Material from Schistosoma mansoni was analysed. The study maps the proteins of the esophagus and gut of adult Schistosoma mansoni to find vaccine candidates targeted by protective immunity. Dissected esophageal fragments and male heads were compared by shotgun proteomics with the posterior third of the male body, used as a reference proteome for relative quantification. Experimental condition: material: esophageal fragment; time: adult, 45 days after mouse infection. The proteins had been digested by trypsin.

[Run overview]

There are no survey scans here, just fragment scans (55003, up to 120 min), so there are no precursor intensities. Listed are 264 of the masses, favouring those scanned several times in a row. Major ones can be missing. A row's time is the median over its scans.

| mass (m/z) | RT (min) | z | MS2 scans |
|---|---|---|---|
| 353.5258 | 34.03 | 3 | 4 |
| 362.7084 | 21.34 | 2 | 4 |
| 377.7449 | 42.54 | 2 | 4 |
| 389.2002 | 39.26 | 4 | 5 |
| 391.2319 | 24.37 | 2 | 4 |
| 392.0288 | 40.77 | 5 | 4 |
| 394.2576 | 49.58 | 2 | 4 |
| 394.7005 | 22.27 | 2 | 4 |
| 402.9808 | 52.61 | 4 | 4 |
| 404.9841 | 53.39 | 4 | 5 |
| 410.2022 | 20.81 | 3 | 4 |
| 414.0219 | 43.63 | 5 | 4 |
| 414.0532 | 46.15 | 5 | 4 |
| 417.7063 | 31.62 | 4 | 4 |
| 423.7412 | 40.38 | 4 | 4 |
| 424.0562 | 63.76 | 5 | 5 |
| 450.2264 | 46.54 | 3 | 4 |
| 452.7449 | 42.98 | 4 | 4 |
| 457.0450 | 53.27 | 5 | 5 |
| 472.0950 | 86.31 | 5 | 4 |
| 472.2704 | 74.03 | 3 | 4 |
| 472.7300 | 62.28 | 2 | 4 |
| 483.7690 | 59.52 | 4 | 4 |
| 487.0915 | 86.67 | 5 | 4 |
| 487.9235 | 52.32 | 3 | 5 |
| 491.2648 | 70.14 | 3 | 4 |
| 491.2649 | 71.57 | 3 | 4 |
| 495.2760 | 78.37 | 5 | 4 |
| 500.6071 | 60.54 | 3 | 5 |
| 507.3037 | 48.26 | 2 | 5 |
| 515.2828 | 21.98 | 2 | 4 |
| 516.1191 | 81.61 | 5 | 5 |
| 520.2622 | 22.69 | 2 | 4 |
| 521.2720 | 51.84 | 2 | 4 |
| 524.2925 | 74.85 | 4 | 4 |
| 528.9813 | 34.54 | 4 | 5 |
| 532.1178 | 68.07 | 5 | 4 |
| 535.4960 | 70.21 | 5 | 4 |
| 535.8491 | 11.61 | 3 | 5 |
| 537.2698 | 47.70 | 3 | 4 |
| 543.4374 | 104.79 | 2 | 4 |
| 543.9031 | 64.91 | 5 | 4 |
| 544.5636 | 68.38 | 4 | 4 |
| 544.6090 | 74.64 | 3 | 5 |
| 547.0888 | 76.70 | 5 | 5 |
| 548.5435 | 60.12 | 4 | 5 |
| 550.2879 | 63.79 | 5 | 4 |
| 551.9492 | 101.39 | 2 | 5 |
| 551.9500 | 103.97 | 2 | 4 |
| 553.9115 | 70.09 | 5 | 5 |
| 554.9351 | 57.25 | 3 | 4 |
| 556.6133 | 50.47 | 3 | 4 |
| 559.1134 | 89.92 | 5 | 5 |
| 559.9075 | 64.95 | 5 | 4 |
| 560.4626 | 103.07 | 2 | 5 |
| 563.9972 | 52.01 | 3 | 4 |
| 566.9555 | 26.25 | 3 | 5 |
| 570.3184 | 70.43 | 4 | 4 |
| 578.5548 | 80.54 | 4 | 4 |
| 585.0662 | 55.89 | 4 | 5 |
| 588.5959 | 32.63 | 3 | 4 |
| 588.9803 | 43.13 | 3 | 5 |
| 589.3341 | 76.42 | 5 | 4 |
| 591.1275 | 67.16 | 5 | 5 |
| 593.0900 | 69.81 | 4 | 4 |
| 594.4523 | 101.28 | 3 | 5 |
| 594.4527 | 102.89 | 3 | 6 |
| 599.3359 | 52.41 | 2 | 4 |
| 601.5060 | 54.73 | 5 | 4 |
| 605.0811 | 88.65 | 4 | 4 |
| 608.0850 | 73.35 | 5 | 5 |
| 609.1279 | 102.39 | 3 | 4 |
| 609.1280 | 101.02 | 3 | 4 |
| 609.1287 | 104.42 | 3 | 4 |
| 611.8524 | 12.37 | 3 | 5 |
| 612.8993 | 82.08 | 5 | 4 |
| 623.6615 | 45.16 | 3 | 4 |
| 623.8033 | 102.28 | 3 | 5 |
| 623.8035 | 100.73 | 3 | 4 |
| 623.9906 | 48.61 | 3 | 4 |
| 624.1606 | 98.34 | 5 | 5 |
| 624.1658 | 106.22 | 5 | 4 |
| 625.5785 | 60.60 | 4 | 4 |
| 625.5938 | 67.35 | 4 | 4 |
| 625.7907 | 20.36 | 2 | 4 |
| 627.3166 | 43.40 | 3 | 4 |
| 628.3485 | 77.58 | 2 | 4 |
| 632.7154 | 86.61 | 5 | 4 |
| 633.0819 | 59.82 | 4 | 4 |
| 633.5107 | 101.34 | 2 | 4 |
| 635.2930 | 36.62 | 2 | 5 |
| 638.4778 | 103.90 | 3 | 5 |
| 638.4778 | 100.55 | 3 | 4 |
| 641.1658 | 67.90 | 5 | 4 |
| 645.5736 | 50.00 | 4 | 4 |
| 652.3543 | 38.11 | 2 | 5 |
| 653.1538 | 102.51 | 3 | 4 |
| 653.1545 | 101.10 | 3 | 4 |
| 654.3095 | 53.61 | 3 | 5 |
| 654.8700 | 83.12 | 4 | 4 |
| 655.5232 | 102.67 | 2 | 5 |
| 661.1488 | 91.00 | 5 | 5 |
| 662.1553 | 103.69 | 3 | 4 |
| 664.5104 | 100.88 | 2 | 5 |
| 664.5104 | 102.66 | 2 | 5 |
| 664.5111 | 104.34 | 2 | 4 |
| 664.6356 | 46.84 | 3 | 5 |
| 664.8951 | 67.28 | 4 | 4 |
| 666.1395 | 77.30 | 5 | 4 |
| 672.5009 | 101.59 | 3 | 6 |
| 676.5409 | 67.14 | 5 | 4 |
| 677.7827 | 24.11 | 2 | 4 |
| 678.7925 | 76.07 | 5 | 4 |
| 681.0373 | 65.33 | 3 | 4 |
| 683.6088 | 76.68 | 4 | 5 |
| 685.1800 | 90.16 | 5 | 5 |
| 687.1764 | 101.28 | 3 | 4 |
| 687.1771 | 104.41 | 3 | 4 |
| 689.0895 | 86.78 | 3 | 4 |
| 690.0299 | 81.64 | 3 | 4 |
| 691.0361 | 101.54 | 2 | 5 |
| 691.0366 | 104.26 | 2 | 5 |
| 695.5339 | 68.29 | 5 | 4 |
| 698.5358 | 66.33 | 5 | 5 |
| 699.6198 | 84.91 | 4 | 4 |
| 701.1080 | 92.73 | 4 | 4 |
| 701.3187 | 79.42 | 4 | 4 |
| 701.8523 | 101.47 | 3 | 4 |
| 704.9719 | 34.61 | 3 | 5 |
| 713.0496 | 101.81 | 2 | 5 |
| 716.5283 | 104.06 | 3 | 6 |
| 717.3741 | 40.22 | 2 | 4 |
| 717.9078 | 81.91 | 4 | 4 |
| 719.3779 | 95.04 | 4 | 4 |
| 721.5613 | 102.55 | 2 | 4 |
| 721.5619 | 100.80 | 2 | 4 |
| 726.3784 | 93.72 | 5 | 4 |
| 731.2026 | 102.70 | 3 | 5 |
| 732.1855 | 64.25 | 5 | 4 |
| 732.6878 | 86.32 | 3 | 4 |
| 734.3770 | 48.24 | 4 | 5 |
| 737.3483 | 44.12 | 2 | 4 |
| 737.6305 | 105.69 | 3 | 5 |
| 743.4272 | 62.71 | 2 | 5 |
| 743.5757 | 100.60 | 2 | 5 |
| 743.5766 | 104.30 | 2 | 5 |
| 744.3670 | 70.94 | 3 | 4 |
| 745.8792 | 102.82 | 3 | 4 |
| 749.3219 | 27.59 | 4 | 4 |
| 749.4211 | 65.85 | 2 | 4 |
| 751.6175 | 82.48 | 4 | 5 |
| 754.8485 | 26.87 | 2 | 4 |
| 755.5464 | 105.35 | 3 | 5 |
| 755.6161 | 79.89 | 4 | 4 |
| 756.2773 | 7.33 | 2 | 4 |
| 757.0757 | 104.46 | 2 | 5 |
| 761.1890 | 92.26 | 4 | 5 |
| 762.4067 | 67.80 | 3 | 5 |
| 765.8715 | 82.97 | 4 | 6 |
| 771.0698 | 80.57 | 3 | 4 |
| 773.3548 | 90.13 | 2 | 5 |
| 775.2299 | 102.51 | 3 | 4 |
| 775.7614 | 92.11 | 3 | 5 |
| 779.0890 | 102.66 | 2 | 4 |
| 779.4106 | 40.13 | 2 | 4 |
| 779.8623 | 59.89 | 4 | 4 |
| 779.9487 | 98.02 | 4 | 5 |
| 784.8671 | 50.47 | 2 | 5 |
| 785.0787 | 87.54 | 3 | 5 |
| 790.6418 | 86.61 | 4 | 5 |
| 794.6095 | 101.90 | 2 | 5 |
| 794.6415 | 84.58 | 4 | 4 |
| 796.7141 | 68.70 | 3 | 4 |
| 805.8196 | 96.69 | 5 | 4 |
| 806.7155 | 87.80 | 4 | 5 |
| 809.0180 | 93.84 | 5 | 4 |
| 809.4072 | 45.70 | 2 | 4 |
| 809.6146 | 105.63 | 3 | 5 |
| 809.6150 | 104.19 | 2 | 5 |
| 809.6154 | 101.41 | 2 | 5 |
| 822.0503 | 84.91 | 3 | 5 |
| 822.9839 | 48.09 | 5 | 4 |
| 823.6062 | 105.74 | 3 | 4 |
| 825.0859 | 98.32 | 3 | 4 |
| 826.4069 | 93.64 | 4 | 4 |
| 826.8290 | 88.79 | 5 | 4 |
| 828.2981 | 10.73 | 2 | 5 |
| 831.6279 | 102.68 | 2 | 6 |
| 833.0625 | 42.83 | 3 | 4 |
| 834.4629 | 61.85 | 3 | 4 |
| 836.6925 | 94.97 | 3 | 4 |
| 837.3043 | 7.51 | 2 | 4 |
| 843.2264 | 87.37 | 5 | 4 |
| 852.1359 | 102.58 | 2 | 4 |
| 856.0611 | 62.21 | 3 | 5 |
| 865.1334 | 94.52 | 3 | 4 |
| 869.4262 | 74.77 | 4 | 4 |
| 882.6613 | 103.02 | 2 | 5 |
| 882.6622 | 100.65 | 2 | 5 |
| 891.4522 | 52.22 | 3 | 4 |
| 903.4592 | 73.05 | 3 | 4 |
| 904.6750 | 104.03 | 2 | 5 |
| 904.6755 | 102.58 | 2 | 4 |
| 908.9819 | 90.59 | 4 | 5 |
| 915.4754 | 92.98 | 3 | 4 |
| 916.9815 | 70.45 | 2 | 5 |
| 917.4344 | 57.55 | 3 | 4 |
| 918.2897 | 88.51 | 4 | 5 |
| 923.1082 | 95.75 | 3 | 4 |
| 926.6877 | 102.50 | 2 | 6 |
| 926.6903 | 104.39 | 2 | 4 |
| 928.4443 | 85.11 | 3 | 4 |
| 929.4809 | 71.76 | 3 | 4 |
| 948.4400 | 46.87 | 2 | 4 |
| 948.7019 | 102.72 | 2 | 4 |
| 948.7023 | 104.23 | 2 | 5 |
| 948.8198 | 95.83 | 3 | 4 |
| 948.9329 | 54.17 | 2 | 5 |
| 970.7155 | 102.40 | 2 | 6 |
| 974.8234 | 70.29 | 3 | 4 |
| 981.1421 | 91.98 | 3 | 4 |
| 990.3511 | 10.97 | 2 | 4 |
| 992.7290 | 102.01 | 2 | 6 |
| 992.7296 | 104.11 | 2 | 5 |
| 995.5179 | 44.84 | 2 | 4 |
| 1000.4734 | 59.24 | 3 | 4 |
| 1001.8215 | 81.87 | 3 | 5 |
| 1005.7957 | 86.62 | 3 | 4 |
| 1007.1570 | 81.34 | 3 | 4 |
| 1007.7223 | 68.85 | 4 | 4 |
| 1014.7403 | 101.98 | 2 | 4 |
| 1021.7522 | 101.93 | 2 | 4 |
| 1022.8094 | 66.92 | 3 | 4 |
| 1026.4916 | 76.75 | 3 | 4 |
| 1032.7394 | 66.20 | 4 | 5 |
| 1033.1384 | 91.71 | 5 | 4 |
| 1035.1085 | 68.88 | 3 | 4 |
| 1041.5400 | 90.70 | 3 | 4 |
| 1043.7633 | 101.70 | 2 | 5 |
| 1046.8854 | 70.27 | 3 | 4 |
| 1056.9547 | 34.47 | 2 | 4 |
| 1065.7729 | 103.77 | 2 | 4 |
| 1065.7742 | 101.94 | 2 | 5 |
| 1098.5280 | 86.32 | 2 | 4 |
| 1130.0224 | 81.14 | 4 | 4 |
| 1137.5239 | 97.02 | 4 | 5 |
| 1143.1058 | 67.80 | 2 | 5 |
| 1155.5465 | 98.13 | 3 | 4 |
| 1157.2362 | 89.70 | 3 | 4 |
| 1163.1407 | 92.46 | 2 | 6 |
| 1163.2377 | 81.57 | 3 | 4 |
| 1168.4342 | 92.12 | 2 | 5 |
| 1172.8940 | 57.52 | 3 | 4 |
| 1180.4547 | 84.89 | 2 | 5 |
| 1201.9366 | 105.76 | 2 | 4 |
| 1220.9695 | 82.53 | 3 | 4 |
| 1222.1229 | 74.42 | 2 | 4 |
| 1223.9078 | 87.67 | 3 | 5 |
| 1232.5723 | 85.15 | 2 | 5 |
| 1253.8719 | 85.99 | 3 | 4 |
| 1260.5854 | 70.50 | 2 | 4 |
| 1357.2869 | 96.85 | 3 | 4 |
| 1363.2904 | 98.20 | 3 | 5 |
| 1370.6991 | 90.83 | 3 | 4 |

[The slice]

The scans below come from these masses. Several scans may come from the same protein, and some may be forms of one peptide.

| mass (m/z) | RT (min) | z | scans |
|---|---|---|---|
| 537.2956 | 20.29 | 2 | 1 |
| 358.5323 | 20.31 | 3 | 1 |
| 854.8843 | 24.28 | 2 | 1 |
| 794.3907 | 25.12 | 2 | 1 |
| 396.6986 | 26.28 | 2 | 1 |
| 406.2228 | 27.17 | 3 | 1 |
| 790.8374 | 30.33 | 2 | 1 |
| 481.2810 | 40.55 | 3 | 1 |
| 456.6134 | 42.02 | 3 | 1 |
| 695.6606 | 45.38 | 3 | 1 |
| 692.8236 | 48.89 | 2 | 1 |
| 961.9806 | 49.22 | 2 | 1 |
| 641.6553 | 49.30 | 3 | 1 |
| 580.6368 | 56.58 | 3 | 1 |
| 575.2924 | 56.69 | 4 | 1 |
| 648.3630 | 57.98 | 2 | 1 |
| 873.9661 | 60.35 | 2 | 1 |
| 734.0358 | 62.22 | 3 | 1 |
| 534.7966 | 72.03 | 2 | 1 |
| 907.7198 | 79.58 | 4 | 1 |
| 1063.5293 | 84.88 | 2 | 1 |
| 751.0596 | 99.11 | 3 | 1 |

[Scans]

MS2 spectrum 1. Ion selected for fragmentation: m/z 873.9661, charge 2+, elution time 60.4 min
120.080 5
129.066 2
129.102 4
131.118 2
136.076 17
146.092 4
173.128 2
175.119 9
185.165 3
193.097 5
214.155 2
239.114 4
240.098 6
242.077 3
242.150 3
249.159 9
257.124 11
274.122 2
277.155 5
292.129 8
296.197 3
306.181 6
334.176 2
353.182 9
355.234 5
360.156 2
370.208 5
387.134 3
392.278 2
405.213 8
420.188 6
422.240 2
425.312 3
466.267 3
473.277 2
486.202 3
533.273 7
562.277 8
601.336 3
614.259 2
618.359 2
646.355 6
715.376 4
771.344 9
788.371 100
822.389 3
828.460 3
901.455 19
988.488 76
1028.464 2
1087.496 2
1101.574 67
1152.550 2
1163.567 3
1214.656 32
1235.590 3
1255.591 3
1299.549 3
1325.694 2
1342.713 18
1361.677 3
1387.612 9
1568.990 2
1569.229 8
Peak identities: y1 175.119, y4 562.277, y6 788.371, y7 901.455, y8 988.488, y9 1101.574, y10 1214.656, y11 1342.713, b2 277.155, b3 405.213, b4 533.273, b5 646.355, y6-NH3 771.344, y11-NH3 1325.694, b7-H2O 828.460, a2 249.159, a5 618.359, QL-CO internal 214.155, QL internal 242.150, QQ internal 257.124, YQ internal 292.129, QLL internal 355.234, QQL internal 370.208, PEC[Carbamidomethyl] internal 387.134, YQQ internal 420.188, PEC[Carbamidomethyl]V internal 486.202, PEC[Carbamidomethyl]VQ internal 614.259, imm. Y 136.076
Peptide call: LYQQLLSIPEC[Carbamidomethyl]VQR (very high)
Source protein: Putative programmed cell death 6-interacting protein (A0A3Q0KIV9)

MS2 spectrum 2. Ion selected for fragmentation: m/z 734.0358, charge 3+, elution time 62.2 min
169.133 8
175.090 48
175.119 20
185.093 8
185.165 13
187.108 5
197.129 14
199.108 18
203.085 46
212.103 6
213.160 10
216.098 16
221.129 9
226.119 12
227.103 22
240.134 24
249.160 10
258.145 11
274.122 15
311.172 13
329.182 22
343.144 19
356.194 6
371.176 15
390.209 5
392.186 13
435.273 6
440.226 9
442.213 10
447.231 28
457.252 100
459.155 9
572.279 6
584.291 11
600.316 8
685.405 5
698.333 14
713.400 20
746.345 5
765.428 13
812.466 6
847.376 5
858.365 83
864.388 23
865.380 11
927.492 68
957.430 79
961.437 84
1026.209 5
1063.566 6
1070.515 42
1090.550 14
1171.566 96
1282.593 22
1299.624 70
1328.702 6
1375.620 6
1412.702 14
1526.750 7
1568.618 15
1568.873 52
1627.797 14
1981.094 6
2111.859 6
Peak identities: y1 175.119, y4 390.209, y5 447.231, y6 584.291, y7 698.333, y8 858.365, y9 957.430, y10 1070.515, y11 1171.566, y12 1299.624, y13 1412.702, y14 1526.750, y15 1627.797, b2 203.085, b3 274.122, y12-NH3 1282.593, b4-H2O 343.144, b5-H2O 442.213, a2 175.090, VI-CO internal 185.165, SV internal 187.108, VI internal 213.160, TN internal 216.098, ASV-H2O internal 240.134, ASV internal 258.145, ITN-H2O internal 311.172, ITN internal 329.182, NLQ internal 356.194
Peptide call: AMASVITNLQTLVC[Carbamidomethyl]NHGGASR (very high)
Source protein: Serine/threonine-protein phosphatase 4 regulatory subunit 4-like (A0A5K4F325)

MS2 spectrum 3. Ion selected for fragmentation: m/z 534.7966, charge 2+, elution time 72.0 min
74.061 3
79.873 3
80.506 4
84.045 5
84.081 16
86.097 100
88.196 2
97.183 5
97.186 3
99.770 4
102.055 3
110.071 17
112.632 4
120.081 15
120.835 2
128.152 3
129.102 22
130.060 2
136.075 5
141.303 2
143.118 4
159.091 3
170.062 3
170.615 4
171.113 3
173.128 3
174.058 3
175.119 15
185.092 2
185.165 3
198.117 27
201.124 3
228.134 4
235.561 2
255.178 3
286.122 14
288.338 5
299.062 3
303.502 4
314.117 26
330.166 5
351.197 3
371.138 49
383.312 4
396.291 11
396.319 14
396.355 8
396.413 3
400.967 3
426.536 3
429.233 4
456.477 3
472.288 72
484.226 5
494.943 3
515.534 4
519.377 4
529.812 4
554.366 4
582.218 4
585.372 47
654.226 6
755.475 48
Peak identities: y1 175.119, y4 472.288, y5 585.372, y7 755.475, b3 314.117, b4 371.138, b5 484.226, a3 286.122, AV-CO internal 143.118, AV internal 171.113, SI-CO internal 173.128, PS internal 185.092, SI internal 201.124, AVG internal 228.134, imm. L/I 86.097
Peptide call: C[Pyro-carbamidomethyl]AVGLLPSIR (very low)
Source protein: Serine/threonine-protein phosphatase 4 regulatory subunit 4-like (A0A5K4F325), if the peptide is right

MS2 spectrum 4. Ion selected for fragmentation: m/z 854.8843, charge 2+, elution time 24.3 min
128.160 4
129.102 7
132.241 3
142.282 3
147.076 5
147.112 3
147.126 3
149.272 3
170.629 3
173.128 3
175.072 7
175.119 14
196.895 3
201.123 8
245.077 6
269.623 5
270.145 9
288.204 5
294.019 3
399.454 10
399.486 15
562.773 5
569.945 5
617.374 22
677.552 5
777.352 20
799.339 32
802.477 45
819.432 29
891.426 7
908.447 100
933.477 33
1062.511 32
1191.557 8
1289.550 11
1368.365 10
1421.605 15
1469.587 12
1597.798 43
Peak identities: y1 147.112, y5 617.374, y7 819.432, y8 933.477, y9 1062.511, y10 1191.557, y12 1421.605, b2 175.072, y1-H2O 129.102, y11-NH3 1289.550, b3-H2O 270.145, a2 147.076
Peptide call: SSLDDEENSDNSLRK (very high)
Source protein: Putative programmed cell death 6-interacting protein (A0A3Q0KIV9)

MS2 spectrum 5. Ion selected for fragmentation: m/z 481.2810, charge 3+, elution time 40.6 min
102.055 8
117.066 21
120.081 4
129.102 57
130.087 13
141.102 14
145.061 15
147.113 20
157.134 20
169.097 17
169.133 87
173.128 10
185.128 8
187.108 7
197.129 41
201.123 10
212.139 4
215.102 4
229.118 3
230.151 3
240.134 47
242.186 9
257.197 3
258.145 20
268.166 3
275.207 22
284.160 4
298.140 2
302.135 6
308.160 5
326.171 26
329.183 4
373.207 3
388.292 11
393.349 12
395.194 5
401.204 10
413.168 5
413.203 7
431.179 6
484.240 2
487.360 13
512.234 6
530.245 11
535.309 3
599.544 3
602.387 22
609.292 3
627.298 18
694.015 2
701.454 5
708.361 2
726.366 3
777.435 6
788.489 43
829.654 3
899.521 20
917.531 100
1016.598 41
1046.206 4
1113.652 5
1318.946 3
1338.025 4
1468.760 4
Peak identities: y1 147.113, y2 275.207, y3 388.292, y4 487.360, y5 602.387, y6 701.454, y7 788.489, y8 917.531, y9 1016.598, y10 1113.652, b2 145.061, b3 258.145, b4 329.183, y1-H2O 129.102, y1-NH3 130.087, y2-H2O 257.197, y8-H2O 899.521, b3-H2O 240.134, a2 117.066, a3 230.151, AP-CO internal 141.102, LA-CO internal 157.134, AP internal 169.097, PV-CO internal 169.133, SL-CO internal 173.128, LA internal 185.128, SV internal 187.108, PV internal 197.129, SL internal 201.123, VD internal 215.102, VE internal 229.118, IK internal 242.186, APV internal 268.166, SVD internal 302.135, PVE-H2O internal 308.160, PVE internal 326.171, SVDV internal 401.204, PVES internal 413.203, ESVD internal 431.179, PVESVD internal 627.298, imm. E 102.055
Peptide call: GSLAPVESVDVIKK (very high)
Source protein: Putative programmed cell death 6-interacting protein (A0A3Q0KIV9)

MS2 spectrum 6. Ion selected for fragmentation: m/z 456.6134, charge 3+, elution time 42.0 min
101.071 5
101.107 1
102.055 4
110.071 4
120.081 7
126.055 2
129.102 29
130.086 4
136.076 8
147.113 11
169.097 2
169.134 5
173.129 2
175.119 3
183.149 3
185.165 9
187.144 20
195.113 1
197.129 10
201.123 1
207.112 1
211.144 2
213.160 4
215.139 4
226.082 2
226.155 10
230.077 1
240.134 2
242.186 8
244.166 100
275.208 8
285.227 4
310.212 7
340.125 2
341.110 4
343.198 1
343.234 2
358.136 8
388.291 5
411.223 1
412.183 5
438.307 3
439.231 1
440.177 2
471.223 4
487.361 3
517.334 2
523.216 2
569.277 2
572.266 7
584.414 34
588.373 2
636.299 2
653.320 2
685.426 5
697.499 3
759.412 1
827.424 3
Peak identities: y1 147.113, y2 275.208, y3 388.291, y4 487.361, y5 584.414, y6 697.499, b2 215.139, b3 343.198, b5 572.266, y1-H2O 129.102, y1-NH3 130.086, b2-H2O 197.129, b4-H2O 439.231, b6-H2O 653.320, a2 187.144, VIP internal 310.212, QND internal 358.136, PVLK internal 438.307, IQND internal 471.223, imm. Q 101.071, imm. K 101.107
Peptide call: TIQNDVIPVLKK (very high)
Source protein: Serine/threonine-protein phosphatase 4 regulatory subunit 4-like (A0A5K4F325)

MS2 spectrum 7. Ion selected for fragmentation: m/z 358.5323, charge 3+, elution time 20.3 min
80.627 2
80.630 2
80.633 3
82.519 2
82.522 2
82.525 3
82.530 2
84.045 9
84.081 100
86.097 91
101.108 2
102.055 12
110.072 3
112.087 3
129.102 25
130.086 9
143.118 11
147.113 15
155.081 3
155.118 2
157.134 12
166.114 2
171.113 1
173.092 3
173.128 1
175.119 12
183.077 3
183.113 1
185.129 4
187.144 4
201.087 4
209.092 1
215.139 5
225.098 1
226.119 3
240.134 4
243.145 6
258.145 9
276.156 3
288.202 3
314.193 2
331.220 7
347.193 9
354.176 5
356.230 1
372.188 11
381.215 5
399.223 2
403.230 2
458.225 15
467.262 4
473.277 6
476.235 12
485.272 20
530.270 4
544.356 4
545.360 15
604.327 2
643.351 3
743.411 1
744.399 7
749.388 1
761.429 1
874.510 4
Peak identities: y1 147.113, y2 276.156, y3 347.193, y4 476.235, b2 243.145, b3 372.188, b4 485.272, y1-H2O 129.102, y1-NH3 130.086, y2-H2O 258.145, y4-H2O 458.225, b2-NH3 226.119, b3-H2O 354.176, b4-H2O 467.262, EA-CO internal 173.092, EA-H2O internal 183.077, EA internal 201.087, imm. E-H2O 84.045, imm. K-NH3 84.081, imm. L/I 86.097, imm. K 101.108, imm. E 102.055
Peptide call: NKEIIEAEK (very high)
Source protein: Putative programmed cell death 6-interacting protein (A0A3Q0KIV9)

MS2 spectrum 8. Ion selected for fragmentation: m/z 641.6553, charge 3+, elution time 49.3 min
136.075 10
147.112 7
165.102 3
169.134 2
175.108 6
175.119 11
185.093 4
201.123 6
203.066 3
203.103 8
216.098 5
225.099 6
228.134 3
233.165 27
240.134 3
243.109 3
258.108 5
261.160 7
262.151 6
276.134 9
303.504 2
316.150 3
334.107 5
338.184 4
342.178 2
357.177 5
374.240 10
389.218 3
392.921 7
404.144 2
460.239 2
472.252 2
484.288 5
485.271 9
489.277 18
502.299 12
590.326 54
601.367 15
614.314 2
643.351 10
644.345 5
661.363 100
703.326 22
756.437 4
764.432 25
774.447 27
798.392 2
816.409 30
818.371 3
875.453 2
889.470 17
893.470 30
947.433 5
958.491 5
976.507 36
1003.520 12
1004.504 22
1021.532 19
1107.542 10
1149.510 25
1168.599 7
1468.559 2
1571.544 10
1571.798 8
Peak identities: y1 175.119, y2 262.151, y4 489.277, y5 590.326, y6 661.363, y7 774.447, y8 889.470, y9 976.507, y10 1107.542, b2 203.103, b4 460.239, b6 703.326, b7 816.409, b10 1149.510, y4-NH3 472.252, y6-H2O 643.351, y7-H2O 756.437, y9-H2O 958.491, b2-H2O 185.093, b7-H2O 798.392, a2 175.108, IS internal 201.123, SD internal 203.066, TN internal 216.098, NI internal 228.134, SDI internal 316.150, MSD internal 334.107, NEL internal 357.177, KNEL internal 485.271
Peptide call: TTEKNELMSDIATNISR (very high)
Source protein: Putative programmed cell death 6-interacting protein (A0A3Q0KIV9)

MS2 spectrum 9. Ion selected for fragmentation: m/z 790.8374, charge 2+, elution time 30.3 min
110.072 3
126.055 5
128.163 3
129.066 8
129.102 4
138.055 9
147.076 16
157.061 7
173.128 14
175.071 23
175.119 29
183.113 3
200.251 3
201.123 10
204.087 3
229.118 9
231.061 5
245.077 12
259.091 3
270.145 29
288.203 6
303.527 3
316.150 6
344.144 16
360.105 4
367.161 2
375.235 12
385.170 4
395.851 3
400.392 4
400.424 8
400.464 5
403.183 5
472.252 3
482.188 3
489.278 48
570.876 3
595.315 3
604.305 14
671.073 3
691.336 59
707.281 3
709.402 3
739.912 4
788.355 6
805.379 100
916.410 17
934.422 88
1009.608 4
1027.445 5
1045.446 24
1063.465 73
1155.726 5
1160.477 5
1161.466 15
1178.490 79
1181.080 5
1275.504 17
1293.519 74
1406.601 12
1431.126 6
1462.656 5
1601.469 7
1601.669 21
Compared with scan 4, this peptide measures about 128.09 Da lighter. Shared peaks include that scan's b2. Moved by the same mass: that scan's y5 to 489.278 (y4 here), y7 to 691.336 (y6 here), y8 to 805.379 (y7 here), y9 to 934.422 (y8 here), y10 to 1063.465 (y9 here).
Peak identities: y1 175.119, y2 288.203, y3 375.235, y4 489.278, y5 604.305, y6 691.336, y7 805.379, y8 934.422, y9 1063.465, y10 1178.490, y11 1293.519, y12 1406.601, b2 175.071, b4 403.183, y4-NH3 472.252, y7-NH3 788.355, y8-H2O 916.410, y9-H2O 1045.446, y10-H2O 1160.477, y10-NH3 1161.466, y11-H2O 1275.504, b2-H2O 157.061, b3-H2O 270.145, b4-H2O 385.170, a2 147.076, SL-CO internal 173.128, SL-H2O internal 183.113, SL internal 201.123, LD internal 229.118, DD internal 231.061, DE internal 245.077, EE internal 259.091, SLD internal 316.150, LDD internal 344.144, DDE internal 360.105
Peptide call: SSLDDEENSDNSLR (very high)
Source protein: Putative programmed cell death 6-interacting protein (A0A3Q0KIV9)

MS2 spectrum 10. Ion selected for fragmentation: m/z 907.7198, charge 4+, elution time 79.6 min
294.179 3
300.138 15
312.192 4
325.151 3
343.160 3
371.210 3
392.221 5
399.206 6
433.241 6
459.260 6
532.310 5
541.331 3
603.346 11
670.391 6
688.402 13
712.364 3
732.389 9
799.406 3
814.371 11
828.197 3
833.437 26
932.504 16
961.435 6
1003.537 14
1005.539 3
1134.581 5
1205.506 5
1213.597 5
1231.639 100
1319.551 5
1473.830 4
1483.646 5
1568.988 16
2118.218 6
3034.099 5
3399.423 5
Peak identities: y4 433.241, y5 532.310, y6 603.346, y7 732.389, y8 833.437, y9 932.504, y10 1003.537, y11 1134.581, y12 1231.639, b5 541.331, b6 688.402, b6-H2O 670.391, TPL-H2O internal 294.179, PMA internal 300.138, TPL internal 312.192, PMAV internal 399.206, PLTF internal 459.260
Peptide call: KTPLTFPLSSSNTKDYFENLLPMAVTEAVNTAK (high)
Source protein: Putative programmed cell death 6-interacting protein (A0A3Q0KIV9)

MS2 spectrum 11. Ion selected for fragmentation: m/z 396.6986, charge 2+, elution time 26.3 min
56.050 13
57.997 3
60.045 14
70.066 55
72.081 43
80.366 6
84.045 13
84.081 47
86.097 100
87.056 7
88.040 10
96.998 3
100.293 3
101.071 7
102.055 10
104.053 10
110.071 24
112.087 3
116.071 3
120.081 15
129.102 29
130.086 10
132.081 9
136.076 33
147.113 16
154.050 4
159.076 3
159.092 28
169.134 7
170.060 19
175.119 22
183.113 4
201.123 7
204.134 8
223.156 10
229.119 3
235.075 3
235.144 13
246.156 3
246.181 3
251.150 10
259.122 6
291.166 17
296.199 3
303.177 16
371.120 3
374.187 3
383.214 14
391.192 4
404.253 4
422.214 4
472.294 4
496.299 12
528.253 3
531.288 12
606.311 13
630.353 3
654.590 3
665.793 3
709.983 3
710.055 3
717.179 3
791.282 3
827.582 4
Peak identities: y1 147.113, y2 204.134, y3 291.166, y4 404.253, y6 606.311, y1-H2O 129.102, y1-NH3 130.086, imm. S 60.045, imm. K-NH3 84.081, imm. L/I 86.097, imm. D 88.040, imm. W 159.092
Peptide call: WSDISGK (very high)
Source protein: Putative programmed cell death 6-interacting protein (A0A3Q0KIV9)

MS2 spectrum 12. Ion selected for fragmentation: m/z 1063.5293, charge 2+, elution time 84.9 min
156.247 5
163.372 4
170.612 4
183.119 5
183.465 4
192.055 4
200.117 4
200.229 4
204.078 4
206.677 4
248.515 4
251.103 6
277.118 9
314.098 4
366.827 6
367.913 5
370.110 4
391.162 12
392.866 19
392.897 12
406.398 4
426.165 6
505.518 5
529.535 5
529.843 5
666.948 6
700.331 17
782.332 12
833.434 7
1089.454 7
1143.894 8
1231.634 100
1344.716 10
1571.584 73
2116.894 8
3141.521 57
Peak identities: y8 833.434, y12 1231.634, y13 1344.716, b3 426.165, b6 782.332, a2 251.103, FEN internal 391.162
Peptide call: DYFENLLPMAVTEAVNTAK (low)
Source protein: Putative programmed cell death 6-interacting protein (A0A3Q0KIV9), if the peptide is right

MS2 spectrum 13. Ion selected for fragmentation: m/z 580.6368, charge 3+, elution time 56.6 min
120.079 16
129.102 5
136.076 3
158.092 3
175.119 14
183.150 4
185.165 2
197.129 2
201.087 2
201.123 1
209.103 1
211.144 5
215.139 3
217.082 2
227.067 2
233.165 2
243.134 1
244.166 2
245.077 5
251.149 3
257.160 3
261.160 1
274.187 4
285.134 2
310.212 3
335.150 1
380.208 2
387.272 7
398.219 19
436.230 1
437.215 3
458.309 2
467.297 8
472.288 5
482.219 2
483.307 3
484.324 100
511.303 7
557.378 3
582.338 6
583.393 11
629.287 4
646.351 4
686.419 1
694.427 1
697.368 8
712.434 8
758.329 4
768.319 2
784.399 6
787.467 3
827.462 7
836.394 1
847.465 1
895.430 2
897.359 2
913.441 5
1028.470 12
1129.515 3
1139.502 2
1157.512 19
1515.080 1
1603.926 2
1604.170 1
Peak identities: y1 175.119, y2 274.187, y3 387.272, y4 484.324, y5 583.393, y6 712.434, y7 827.462, b2 261.160, b3 398.219, b4 511.303, b5 582.338, b6 697.368, b7 784.399, b8 913.441, b9 1028.470, b10 1157.512, y1-NH3 158.092, y2-NH3 257.160, y4-NH3 467.297, y6-H2O 694.427, b3-H2O 380.208, b8-H2O 895.430, b10-H2O 1139.502, a2 233.165, a4 483.307, a10 1129.515, PL-CO internal 183.150, VP internal 197.129, PL internal 211.144, SE internal 217.082, ED-H2O internal 227.067, ED internal 245.077, HL internal 251.149, FH internal 285.134, VPL internal 310.212, HLAD internal 437.215, imm. F 120.079
Peptide call: LFHLADSEDEVPLVR (very high)
Source protein: Serine/threonine-protein phosphatase 4 regulatory subunit 4-like (A0A5K4F325)
Probably mixed in: AHQVVEDGFEFFC[Carbamidomethyl]R (3+), giving b2 209.103, y2 335.150, b4 436.230, y3 482.219, y4 629.287, y5 758.329, b8 836.394

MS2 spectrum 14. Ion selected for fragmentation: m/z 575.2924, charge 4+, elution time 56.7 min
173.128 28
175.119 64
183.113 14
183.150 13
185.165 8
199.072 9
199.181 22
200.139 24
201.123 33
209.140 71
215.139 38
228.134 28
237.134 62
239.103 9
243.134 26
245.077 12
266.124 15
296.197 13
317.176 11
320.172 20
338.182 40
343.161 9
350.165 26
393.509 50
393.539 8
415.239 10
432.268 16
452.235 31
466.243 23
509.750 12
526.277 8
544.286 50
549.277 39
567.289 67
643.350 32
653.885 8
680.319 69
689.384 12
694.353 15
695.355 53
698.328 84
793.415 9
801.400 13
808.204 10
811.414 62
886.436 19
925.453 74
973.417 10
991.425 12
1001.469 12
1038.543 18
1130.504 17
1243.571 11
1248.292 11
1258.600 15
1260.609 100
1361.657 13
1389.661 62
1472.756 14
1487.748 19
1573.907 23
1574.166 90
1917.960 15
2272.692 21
Peak identities: y1 175.119, y3 432.268, y7²⁺ 452.235, y8²⁺ 509.750, y10 1260.609, y12 1487.748, b2 201.123, b3 338.182, b4 466.243, b5 567.289, b6 698.328, b7 811.414, b8 925.453, b9 1038.543, y3-NH3 415.239, y4-NH3 544.286, y5-NH3 643.350, y7-NH3 886.436, y8-NH3 1001.469, y9-NH3 1130.504, b2-H2O 183.113, b3-H2O 320.172, b5-H2O 549.277, b6-H2O 680.319, a2 173.128, LN-CO internal 200.139, LE-CO internal 215.139, LN internal 228.134, LE internal 243.134, ED internal 245.077, HQ internal 266.124, NEV internal 343.161
Peptide call: SLHQTMLNLLEDNEVETRR (very high)
Source protein: Serine/threonine-protein phosphatase 4 regulatory subunit 4-like (A0A5K4F325)

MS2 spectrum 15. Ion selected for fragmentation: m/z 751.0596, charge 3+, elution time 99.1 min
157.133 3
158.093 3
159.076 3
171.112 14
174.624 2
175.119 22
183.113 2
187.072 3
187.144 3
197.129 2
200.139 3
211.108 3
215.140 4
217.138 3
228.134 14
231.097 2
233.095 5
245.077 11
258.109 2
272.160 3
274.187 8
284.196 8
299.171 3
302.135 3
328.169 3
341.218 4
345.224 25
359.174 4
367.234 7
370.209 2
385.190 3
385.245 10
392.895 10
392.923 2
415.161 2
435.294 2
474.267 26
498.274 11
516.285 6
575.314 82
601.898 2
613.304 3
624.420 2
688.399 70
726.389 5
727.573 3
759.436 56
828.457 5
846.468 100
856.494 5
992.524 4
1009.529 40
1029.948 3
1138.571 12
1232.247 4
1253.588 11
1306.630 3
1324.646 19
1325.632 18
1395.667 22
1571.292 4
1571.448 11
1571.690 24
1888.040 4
Peak identities: y1 175.119, y2 274.187, y3 345.224, y4 474.267, y5 575.314, y6 688.399, y7 759.436, y8 846.468, y9 1009.529, y10 1138.571, y12 1324.646, y13 1395.667, b2 171.112, b3 284.196, b4 385.245, b5 516.285, b8 856.494, y1-NH3 158.093, y8-H2O 828.457, y12-H2O 1306.630, b4-H2O 367.234, b5-H2O 498.274, b7-NH3 726.389, SA internal 159.076, AD internal 187.072, LT-CO internal 187.144, LT-H2O internal 197.129, LN-CO internal 200.139, LT internal 215.140, LN internal 228.134, TE internal 231.097, TM internal 233.095, DE internal 245.077, AAD internal 258.109, SAL internal 272.160, NLA internal 299.171, TEA internal 302.135, LNL internal 341.218, MLN internal 359.174, NLAA internal 370.209
Peptide call: GLLTMLNLAADEYSALTEAVR (very high)
Source protein: Putative programmed cell death 6-interacting protein (A0A3Q0KIV9)

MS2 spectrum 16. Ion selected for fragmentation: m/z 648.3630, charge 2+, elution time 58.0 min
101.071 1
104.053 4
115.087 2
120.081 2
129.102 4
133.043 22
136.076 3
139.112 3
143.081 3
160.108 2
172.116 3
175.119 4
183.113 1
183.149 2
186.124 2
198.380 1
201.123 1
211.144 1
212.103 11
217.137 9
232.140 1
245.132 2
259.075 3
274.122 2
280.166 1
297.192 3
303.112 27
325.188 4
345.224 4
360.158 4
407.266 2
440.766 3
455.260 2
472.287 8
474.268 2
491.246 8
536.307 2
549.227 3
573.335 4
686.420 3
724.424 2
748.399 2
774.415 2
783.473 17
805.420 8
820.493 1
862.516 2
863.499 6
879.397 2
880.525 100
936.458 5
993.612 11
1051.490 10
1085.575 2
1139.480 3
Peak identities: y1 175.119, y2 232.140, y3 345.224, y4 474.268, y5 573.335, y6 686.420, y7 783.473, y8 880.525, y8²⁺ 440.766, y9 993.612, b2 143.081, b3 303.112, y8-H2O 862.516, y8-NH3 863.499, a2 115.087, LP-CO internal 183.149, LP internal 211.144, C[Carbamidomethyl]L internal 274.122, PPLV internal 407.266, PPLVE internal 536.307, imm. C(cam) 133.043
Peptide call: AAC[Carbamidomethyl]LPPLVELGR (very high)
Source protein: Serine/threonine-protein phosphatase 4 regulatory subunit 4-like (A0A5K4F325)

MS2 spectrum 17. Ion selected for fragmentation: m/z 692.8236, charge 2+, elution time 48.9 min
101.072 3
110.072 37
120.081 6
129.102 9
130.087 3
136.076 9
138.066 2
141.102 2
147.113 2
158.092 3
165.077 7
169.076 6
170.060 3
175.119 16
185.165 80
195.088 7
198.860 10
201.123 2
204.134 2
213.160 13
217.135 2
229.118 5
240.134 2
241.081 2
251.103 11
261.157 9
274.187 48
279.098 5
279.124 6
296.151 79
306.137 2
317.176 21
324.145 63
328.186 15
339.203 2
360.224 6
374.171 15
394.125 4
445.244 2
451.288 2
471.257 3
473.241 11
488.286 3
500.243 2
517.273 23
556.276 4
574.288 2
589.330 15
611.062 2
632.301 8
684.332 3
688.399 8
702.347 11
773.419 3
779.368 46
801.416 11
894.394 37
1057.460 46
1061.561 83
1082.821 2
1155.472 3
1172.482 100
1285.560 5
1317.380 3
Peak identities: y1 175.119, y2 274.187, y4 517.273, y5 632.301, y6 779.368, y7 894.394, y8 1057.460, y9 1172.482, y10 1285.560, b2 213.160, b3 328.186, y1-NH3 158.092, y4-NH3 500.243, b4-H2O 473.241, a2 185.165, ID-CO internal 201.123, ID internal 229.118, DY-CO internal 251.103, DY internal 279.098, DYD internal 394.125, imm. Q 101.072, imm. F 120.081, imm. Y 136.076
Peptide call: VIDYDFDQDVR (very high)
Source protein: Serine/threonine-protein phosphatase 4 regulatory subunit 4-like (A0A5K4F325)
Probably mixed in: HWPFEVTQVGGK (2+), giving y1 147.113, y2 204.134, y3 261.157, b2 324.145, y4 360.224, y5 488.286, y6 589.330, y7 688.399, y10 1061.561

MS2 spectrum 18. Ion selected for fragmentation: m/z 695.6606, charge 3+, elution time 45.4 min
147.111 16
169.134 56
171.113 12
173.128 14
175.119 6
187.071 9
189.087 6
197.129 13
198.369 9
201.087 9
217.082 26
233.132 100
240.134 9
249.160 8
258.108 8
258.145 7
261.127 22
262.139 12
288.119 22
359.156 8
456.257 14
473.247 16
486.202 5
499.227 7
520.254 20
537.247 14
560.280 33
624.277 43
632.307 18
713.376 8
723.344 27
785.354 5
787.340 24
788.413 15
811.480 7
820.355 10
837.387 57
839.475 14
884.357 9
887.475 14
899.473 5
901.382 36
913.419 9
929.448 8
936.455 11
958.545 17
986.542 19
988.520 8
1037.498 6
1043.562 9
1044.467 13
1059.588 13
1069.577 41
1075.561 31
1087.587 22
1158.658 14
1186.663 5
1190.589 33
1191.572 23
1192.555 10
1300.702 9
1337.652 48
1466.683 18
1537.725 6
Peak identities: y1 147.111, y2 262.139, y5 632.307, y6 788.413, y7 887.475, y8 988.520, y9 1075.561, y10 1190.589, y11 1337.652, y12 1466.683, y13 1537.725, b2 261.127, b2-CH4SO 197.129, a2 233.132, DAA internal 258.108, TDA internal 288.119, TDAA internal 359.156, PC[Carbamidomethyl]ID internal 486.202
Peptide call: M[Oxidation]ITDAAEFDSTVRPC[Carbamidomethyl]IDK (very high)
Source protein: Serine/threonine-protein phosphatase 4 regulatory subunit 4-like (A0A5K4F325)

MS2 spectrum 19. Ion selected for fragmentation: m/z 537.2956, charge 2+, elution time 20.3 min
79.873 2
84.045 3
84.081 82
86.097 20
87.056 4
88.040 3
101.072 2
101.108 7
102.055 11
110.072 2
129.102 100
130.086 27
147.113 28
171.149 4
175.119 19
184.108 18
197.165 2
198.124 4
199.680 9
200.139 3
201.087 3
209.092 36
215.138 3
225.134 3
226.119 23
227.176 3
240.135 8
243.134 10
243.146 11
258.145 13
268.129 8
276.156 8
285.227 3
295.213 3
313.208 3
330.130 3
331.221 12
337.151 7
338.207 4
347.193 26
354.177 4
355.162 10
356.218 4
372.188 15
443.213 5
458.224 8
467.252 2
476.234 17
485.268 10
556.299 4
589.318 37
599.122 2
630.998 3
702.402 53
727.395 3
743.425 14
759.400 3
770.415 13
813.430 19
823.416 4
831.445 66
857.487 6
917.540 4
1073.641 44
The same neutral mass as scan 7, at another charge and at about the same time. Recurring here: that scan's b2, b3, b4, y1, y2, y3 and y4.
Peak identities: y1 147.113, y2 276.156, y3 347.193, y4 476.234, y5 589.318, y6 702.402, y7 831.445, b2 243.146, b3 372.188, b4 485.268, b6 727.395, y1-H2O 129.102, y1-NH3 130.086, y2-H2O 258.145, y4-H2O 458.224, y7-H2O 813.430, b2-H2O 225.134, b2-NH3 226.119, b3-H2O 354.177, b3-NH3 355.162, a1 87.056, EA internal 201.087, EI-CO internal 215.138, II internal 227.176, EI internal 243.134, EAE internal 330.130, EII-H2O internal 338.207, EII internal 356.218, IEAE internal 443.213, imm. E-H2O 84.045, imm. K-NH3 84.081, imm. L/I 86.097, imm. K 101.108, imm. E 102.055
Peptide call: NKEIIEAEK (very high)
Source protein: Putative programmed cell death 6-interacting protein (A0A3Q0KIV9)

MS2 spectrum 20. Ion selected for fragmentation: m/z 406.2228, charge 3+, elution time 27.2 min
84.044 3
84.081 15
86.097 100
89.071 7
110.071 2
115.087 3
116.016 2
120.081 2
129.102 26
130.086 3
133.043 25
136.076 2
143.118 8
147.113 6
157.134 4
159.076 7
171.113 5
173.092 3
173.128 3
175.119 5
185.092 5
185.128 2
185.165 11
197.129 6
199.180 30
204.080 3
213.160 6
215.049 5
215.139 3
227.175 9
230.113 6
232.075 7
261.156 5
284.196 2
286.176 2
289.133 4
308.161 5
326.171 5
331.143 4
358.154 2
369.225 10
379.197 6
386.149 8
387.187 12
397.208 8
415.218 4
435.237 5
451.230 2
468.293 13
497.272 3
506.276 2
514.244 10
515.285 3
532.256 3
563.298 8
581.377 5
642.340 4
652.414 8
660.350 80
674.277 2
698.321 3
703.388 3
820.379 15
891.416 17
Peak identities: y1 147.113, y3 435.237, y4 506.276, y5 563.298, y6 660.350, y7 820.379, y8 891.416, b2 227.175, y1-H2O 129.102, y1-NH3 130.086, a2 199.180, VA-CO internal 143.118, VA internal 171.113, LV-CO internal 185.165, AC[Carbamidomethyl]-CO internal 204.080, LV internal 213.160, AC[Carbamidomethyl] internal 232.075, LVA internal 284.196, C[Carbamidomethyl]K internal 289.133, VAC[Carbamidomethyl] internal 331.143, AC[Carbamidomethyl]PG internal 386.149, PGAC[Carbamidomethyl]K internal 514.244, imm. K-NH3 84.081, imm. L/I 86.097, imm. C(cam) 133.043
Peptide call: LLVAC[Carbamidomethyl]PGAC[Carbamidomethyl]KK (very high)
Source protein: Serine/threonine-protein phosphatase 4 regulatory subunit 4-like (A0A5K4F325)

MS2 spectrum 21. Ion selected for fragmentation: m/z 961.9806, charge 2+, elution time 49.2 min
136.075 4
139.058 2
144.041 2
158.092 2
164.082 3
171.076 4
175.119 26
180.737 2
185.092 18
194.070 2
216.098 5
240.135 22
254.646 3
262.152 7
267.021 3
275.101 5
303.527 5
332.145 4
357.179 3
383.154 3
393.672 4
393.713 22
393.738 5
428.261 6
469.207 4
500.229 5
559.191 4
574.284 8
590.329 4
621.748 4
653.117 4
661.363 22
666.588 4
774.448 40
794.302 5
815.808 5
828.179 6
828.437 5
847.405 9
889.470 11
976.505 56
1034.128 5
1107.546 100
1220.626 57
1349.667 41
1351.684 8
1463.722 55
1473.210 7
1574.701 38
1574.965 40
The same neutral mass as scan 8, at another charge and at about the same time. Shared peaks include scan 8's y1, y2, y5, y6, y7, y8, y9 and y10.
Peak identities: y1 175.119, y2 262.152, y5 590.329, y6 661.363, y7 774.448, y8 889.470, y9 976.505, y10 1107.546, y11 1220.626, y12 1349.667, y13 1463.722, b3 332.145, b5 574.284, y1-NH3 158.092, b2-H2O 185.092, TN internal 216.098, NEL internal 357.179
Peptide call: TTEKNELMSDIATNISR (very high)
Source protein: Putative programmed cell death 6-interacting protein (A0A3Q0KIV9)

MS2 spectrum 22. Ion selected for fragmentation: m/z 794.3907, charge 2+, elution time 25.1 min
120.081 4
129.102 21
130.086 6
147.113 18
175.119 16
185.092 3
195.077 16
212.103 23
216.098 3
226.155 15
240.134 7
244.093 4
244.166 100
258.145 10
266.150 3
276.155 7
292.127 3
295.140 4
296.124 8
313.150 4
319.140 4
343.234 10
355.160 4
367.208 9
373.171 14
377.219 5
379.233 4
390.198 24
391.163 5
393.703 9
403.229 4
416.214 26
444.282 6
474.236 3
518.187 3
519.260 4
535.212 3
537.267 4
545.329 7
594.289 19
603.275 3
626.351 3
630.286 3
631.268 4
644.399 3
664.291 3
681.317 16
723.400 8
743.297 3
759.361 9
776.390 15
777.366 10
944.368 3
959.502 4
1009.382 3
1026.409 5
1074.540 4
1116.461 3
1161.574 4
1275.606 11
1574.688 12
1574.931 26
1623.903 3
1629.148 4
Peak identities: y1 147.113, y2 244.166, y3 343.234, y4 444.282, y5 545.329, y6 644.399, y10 1074.540, y11 1161.574, y12 1275.606, b2 212.103, b3 313.150, b7 743.297, b9 944.368, y1-H2O 129.102, y1-NH3 130.086, y2-H2O 226.155, b2-NH3 195.077, b3-H2O 295.140, b3-NH3 296.124, b10-NH3 1026.409, NVTT internal 416.214
Peptide call: NPTNSDNSNVTTVPK (high)
Source protein: Serine/threonine-protein phosphatase 4 regulatory subunit 4-like (A0A5K4F325)

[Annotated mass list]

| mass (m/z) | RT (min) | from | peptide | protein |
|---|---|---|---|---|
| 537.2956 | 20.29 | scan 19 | NKEIIEAEK | Putative programmed cell death 6-interacting protein (A0A3Q0KIV9) |
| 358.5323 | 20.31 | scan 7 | NKEIIEAEK | Putative programmed cell death 6-interacting protein (A0A3Q0KIV9) |
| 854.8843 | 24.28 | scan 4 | SSLDDEENSDNSLRK | Putative programmed cell death 6-interacting protein (A0A3Q0KIV9) |
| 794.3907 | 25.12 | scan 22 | NPTNSDNSNVTTVPK | Serine/threonine-protein phosphatase 4 regulatory subunit 4-like (A0A5K4F325) |
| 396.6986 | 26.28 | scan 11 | WSDISGK | Putative programmed cell death 6-interacting protein (A0A3Q0KIV9) |
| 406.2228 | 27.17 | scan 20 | LLVAC[Carbamidomethyl]PGAC[Carbamidomethyl]KK | Serine/threonine-protein phosphatase 4 regulatory subunit 4-like (A0A5K4F325) |
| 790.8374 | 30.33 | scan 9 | SSLDDEENSDNSLR | Putative programmed cell death 6-interacting protein (A0A3Q0KIV9) |
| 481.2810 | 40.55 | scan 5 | GSLAPVESVDVIKK | Putative programmed cell death 6-interacting protein (A0A3Q0KIV9) |
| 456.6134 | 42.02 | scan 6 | TIQNDVIPVLKK | Serine/threonine-protein phosphatase 4 regulatory subunit 4-like (A0A5K4F325) |
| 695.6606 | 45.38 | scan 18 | M[Oxidation]ITDAAEFDSTVRPC[Carbamidomethyl]IDK | Serine/threonine-protein phosphatase 4 regulatory subunit 4-like (A0A5K4F325) |
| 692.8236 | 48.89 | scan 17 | VIDYDFDQDVR | Serine/threonine-protein phosphatase 4 regulatory subunit 4-like (A0A5K4F325) |
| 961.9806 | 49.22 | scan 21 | TTEKNELMSDIATNISR | Putative programmed cell death 6-interacting protein (A0A3Q0KIV9) |
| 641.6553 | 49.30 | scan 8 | TTEKNELMSDIATNISR | Putative programmed cell death 6-interacting protein (A0A3Q0KIV9) |
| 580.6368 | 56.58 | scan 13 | LFHLADSEDEVPLVR | Serine/threonine-protein phosphatase 4 regulatory subunit 4-like (A0A5K4F325) |
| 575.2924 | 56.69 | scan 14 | SLHQTMLNLLEDNEVETRR | Serine/threonine-protein phosphatase 4 regulatory subunit 4-like (A0A5K4F325) |
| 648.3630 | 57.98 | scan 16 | AAC[Carbamidomethyl]LPPLVELGR | Serine/threonine-protein phosphatase 4 regulatory subunit 4-like (A0A5K4F325) |
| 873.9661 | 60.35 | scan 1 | LYQQLLSIPEC[Carbamidomethyl]VQR | Putative programmed cell death 6-interacting protein (A0A3Q0KIV9) |
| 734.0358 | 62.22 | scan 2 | AMASVITNLQTLVC[Carbamidomethyl]NHGGASR | Serine/threonine-protein phosphatase 4 regulatory subunit 4-like (A0A5K4F325) |
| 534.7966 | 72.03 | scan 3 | C[Pyro-carbamidomethyl]AVGLLPSIR (only a guess) | Serine/threonine-protein phosphatase 4 regulatory subunit 4-like (A0A5K4F325), if the peptide is right |
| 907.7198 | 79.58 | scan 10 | KTPLTFPLSSSNTKDYFENLLPMAVTEAVNTAK | Putative programmed cell death 6-interacting protein (A0A3Q0KIV9) |
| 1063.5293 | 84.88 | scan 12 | DYFENLLPMAVTEAVNTAK (uncertain) | Putative programmed cell death 6-interacting protein (A0A3Q0KIV9), if the peptide is right |
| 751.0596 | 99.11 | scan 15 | GLLTMLNLAADEYSALTEAVR | Putative programmed cell death 6-interacting protein (A0A3Q0KIV9) |

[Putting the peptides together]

- Scans 1, 4, 5, 7, 8, 9, 10, 11, 15, 19 and 21: 9 peptides of Putative programmed cell death 6-interacting protein (A0A3Q0KIV9). These scans cover residues 90-96, 314-359, 421-458, 642-662 and 690-706 of its 854 residues. Scan 12 may belong here too.
- Scans 2, 6, 13, 14, 16, 17, 18, 20 and 22: 9 peptides of Serine/threonine-protein phosphatase 4 regulatory subunit 4-like (A0A5K4F325). These scans cover residues 187-201, 240-269, 281-320, 485-495, 649-663 and 714-736 of its 749 residues. Scan 3 may belong here too.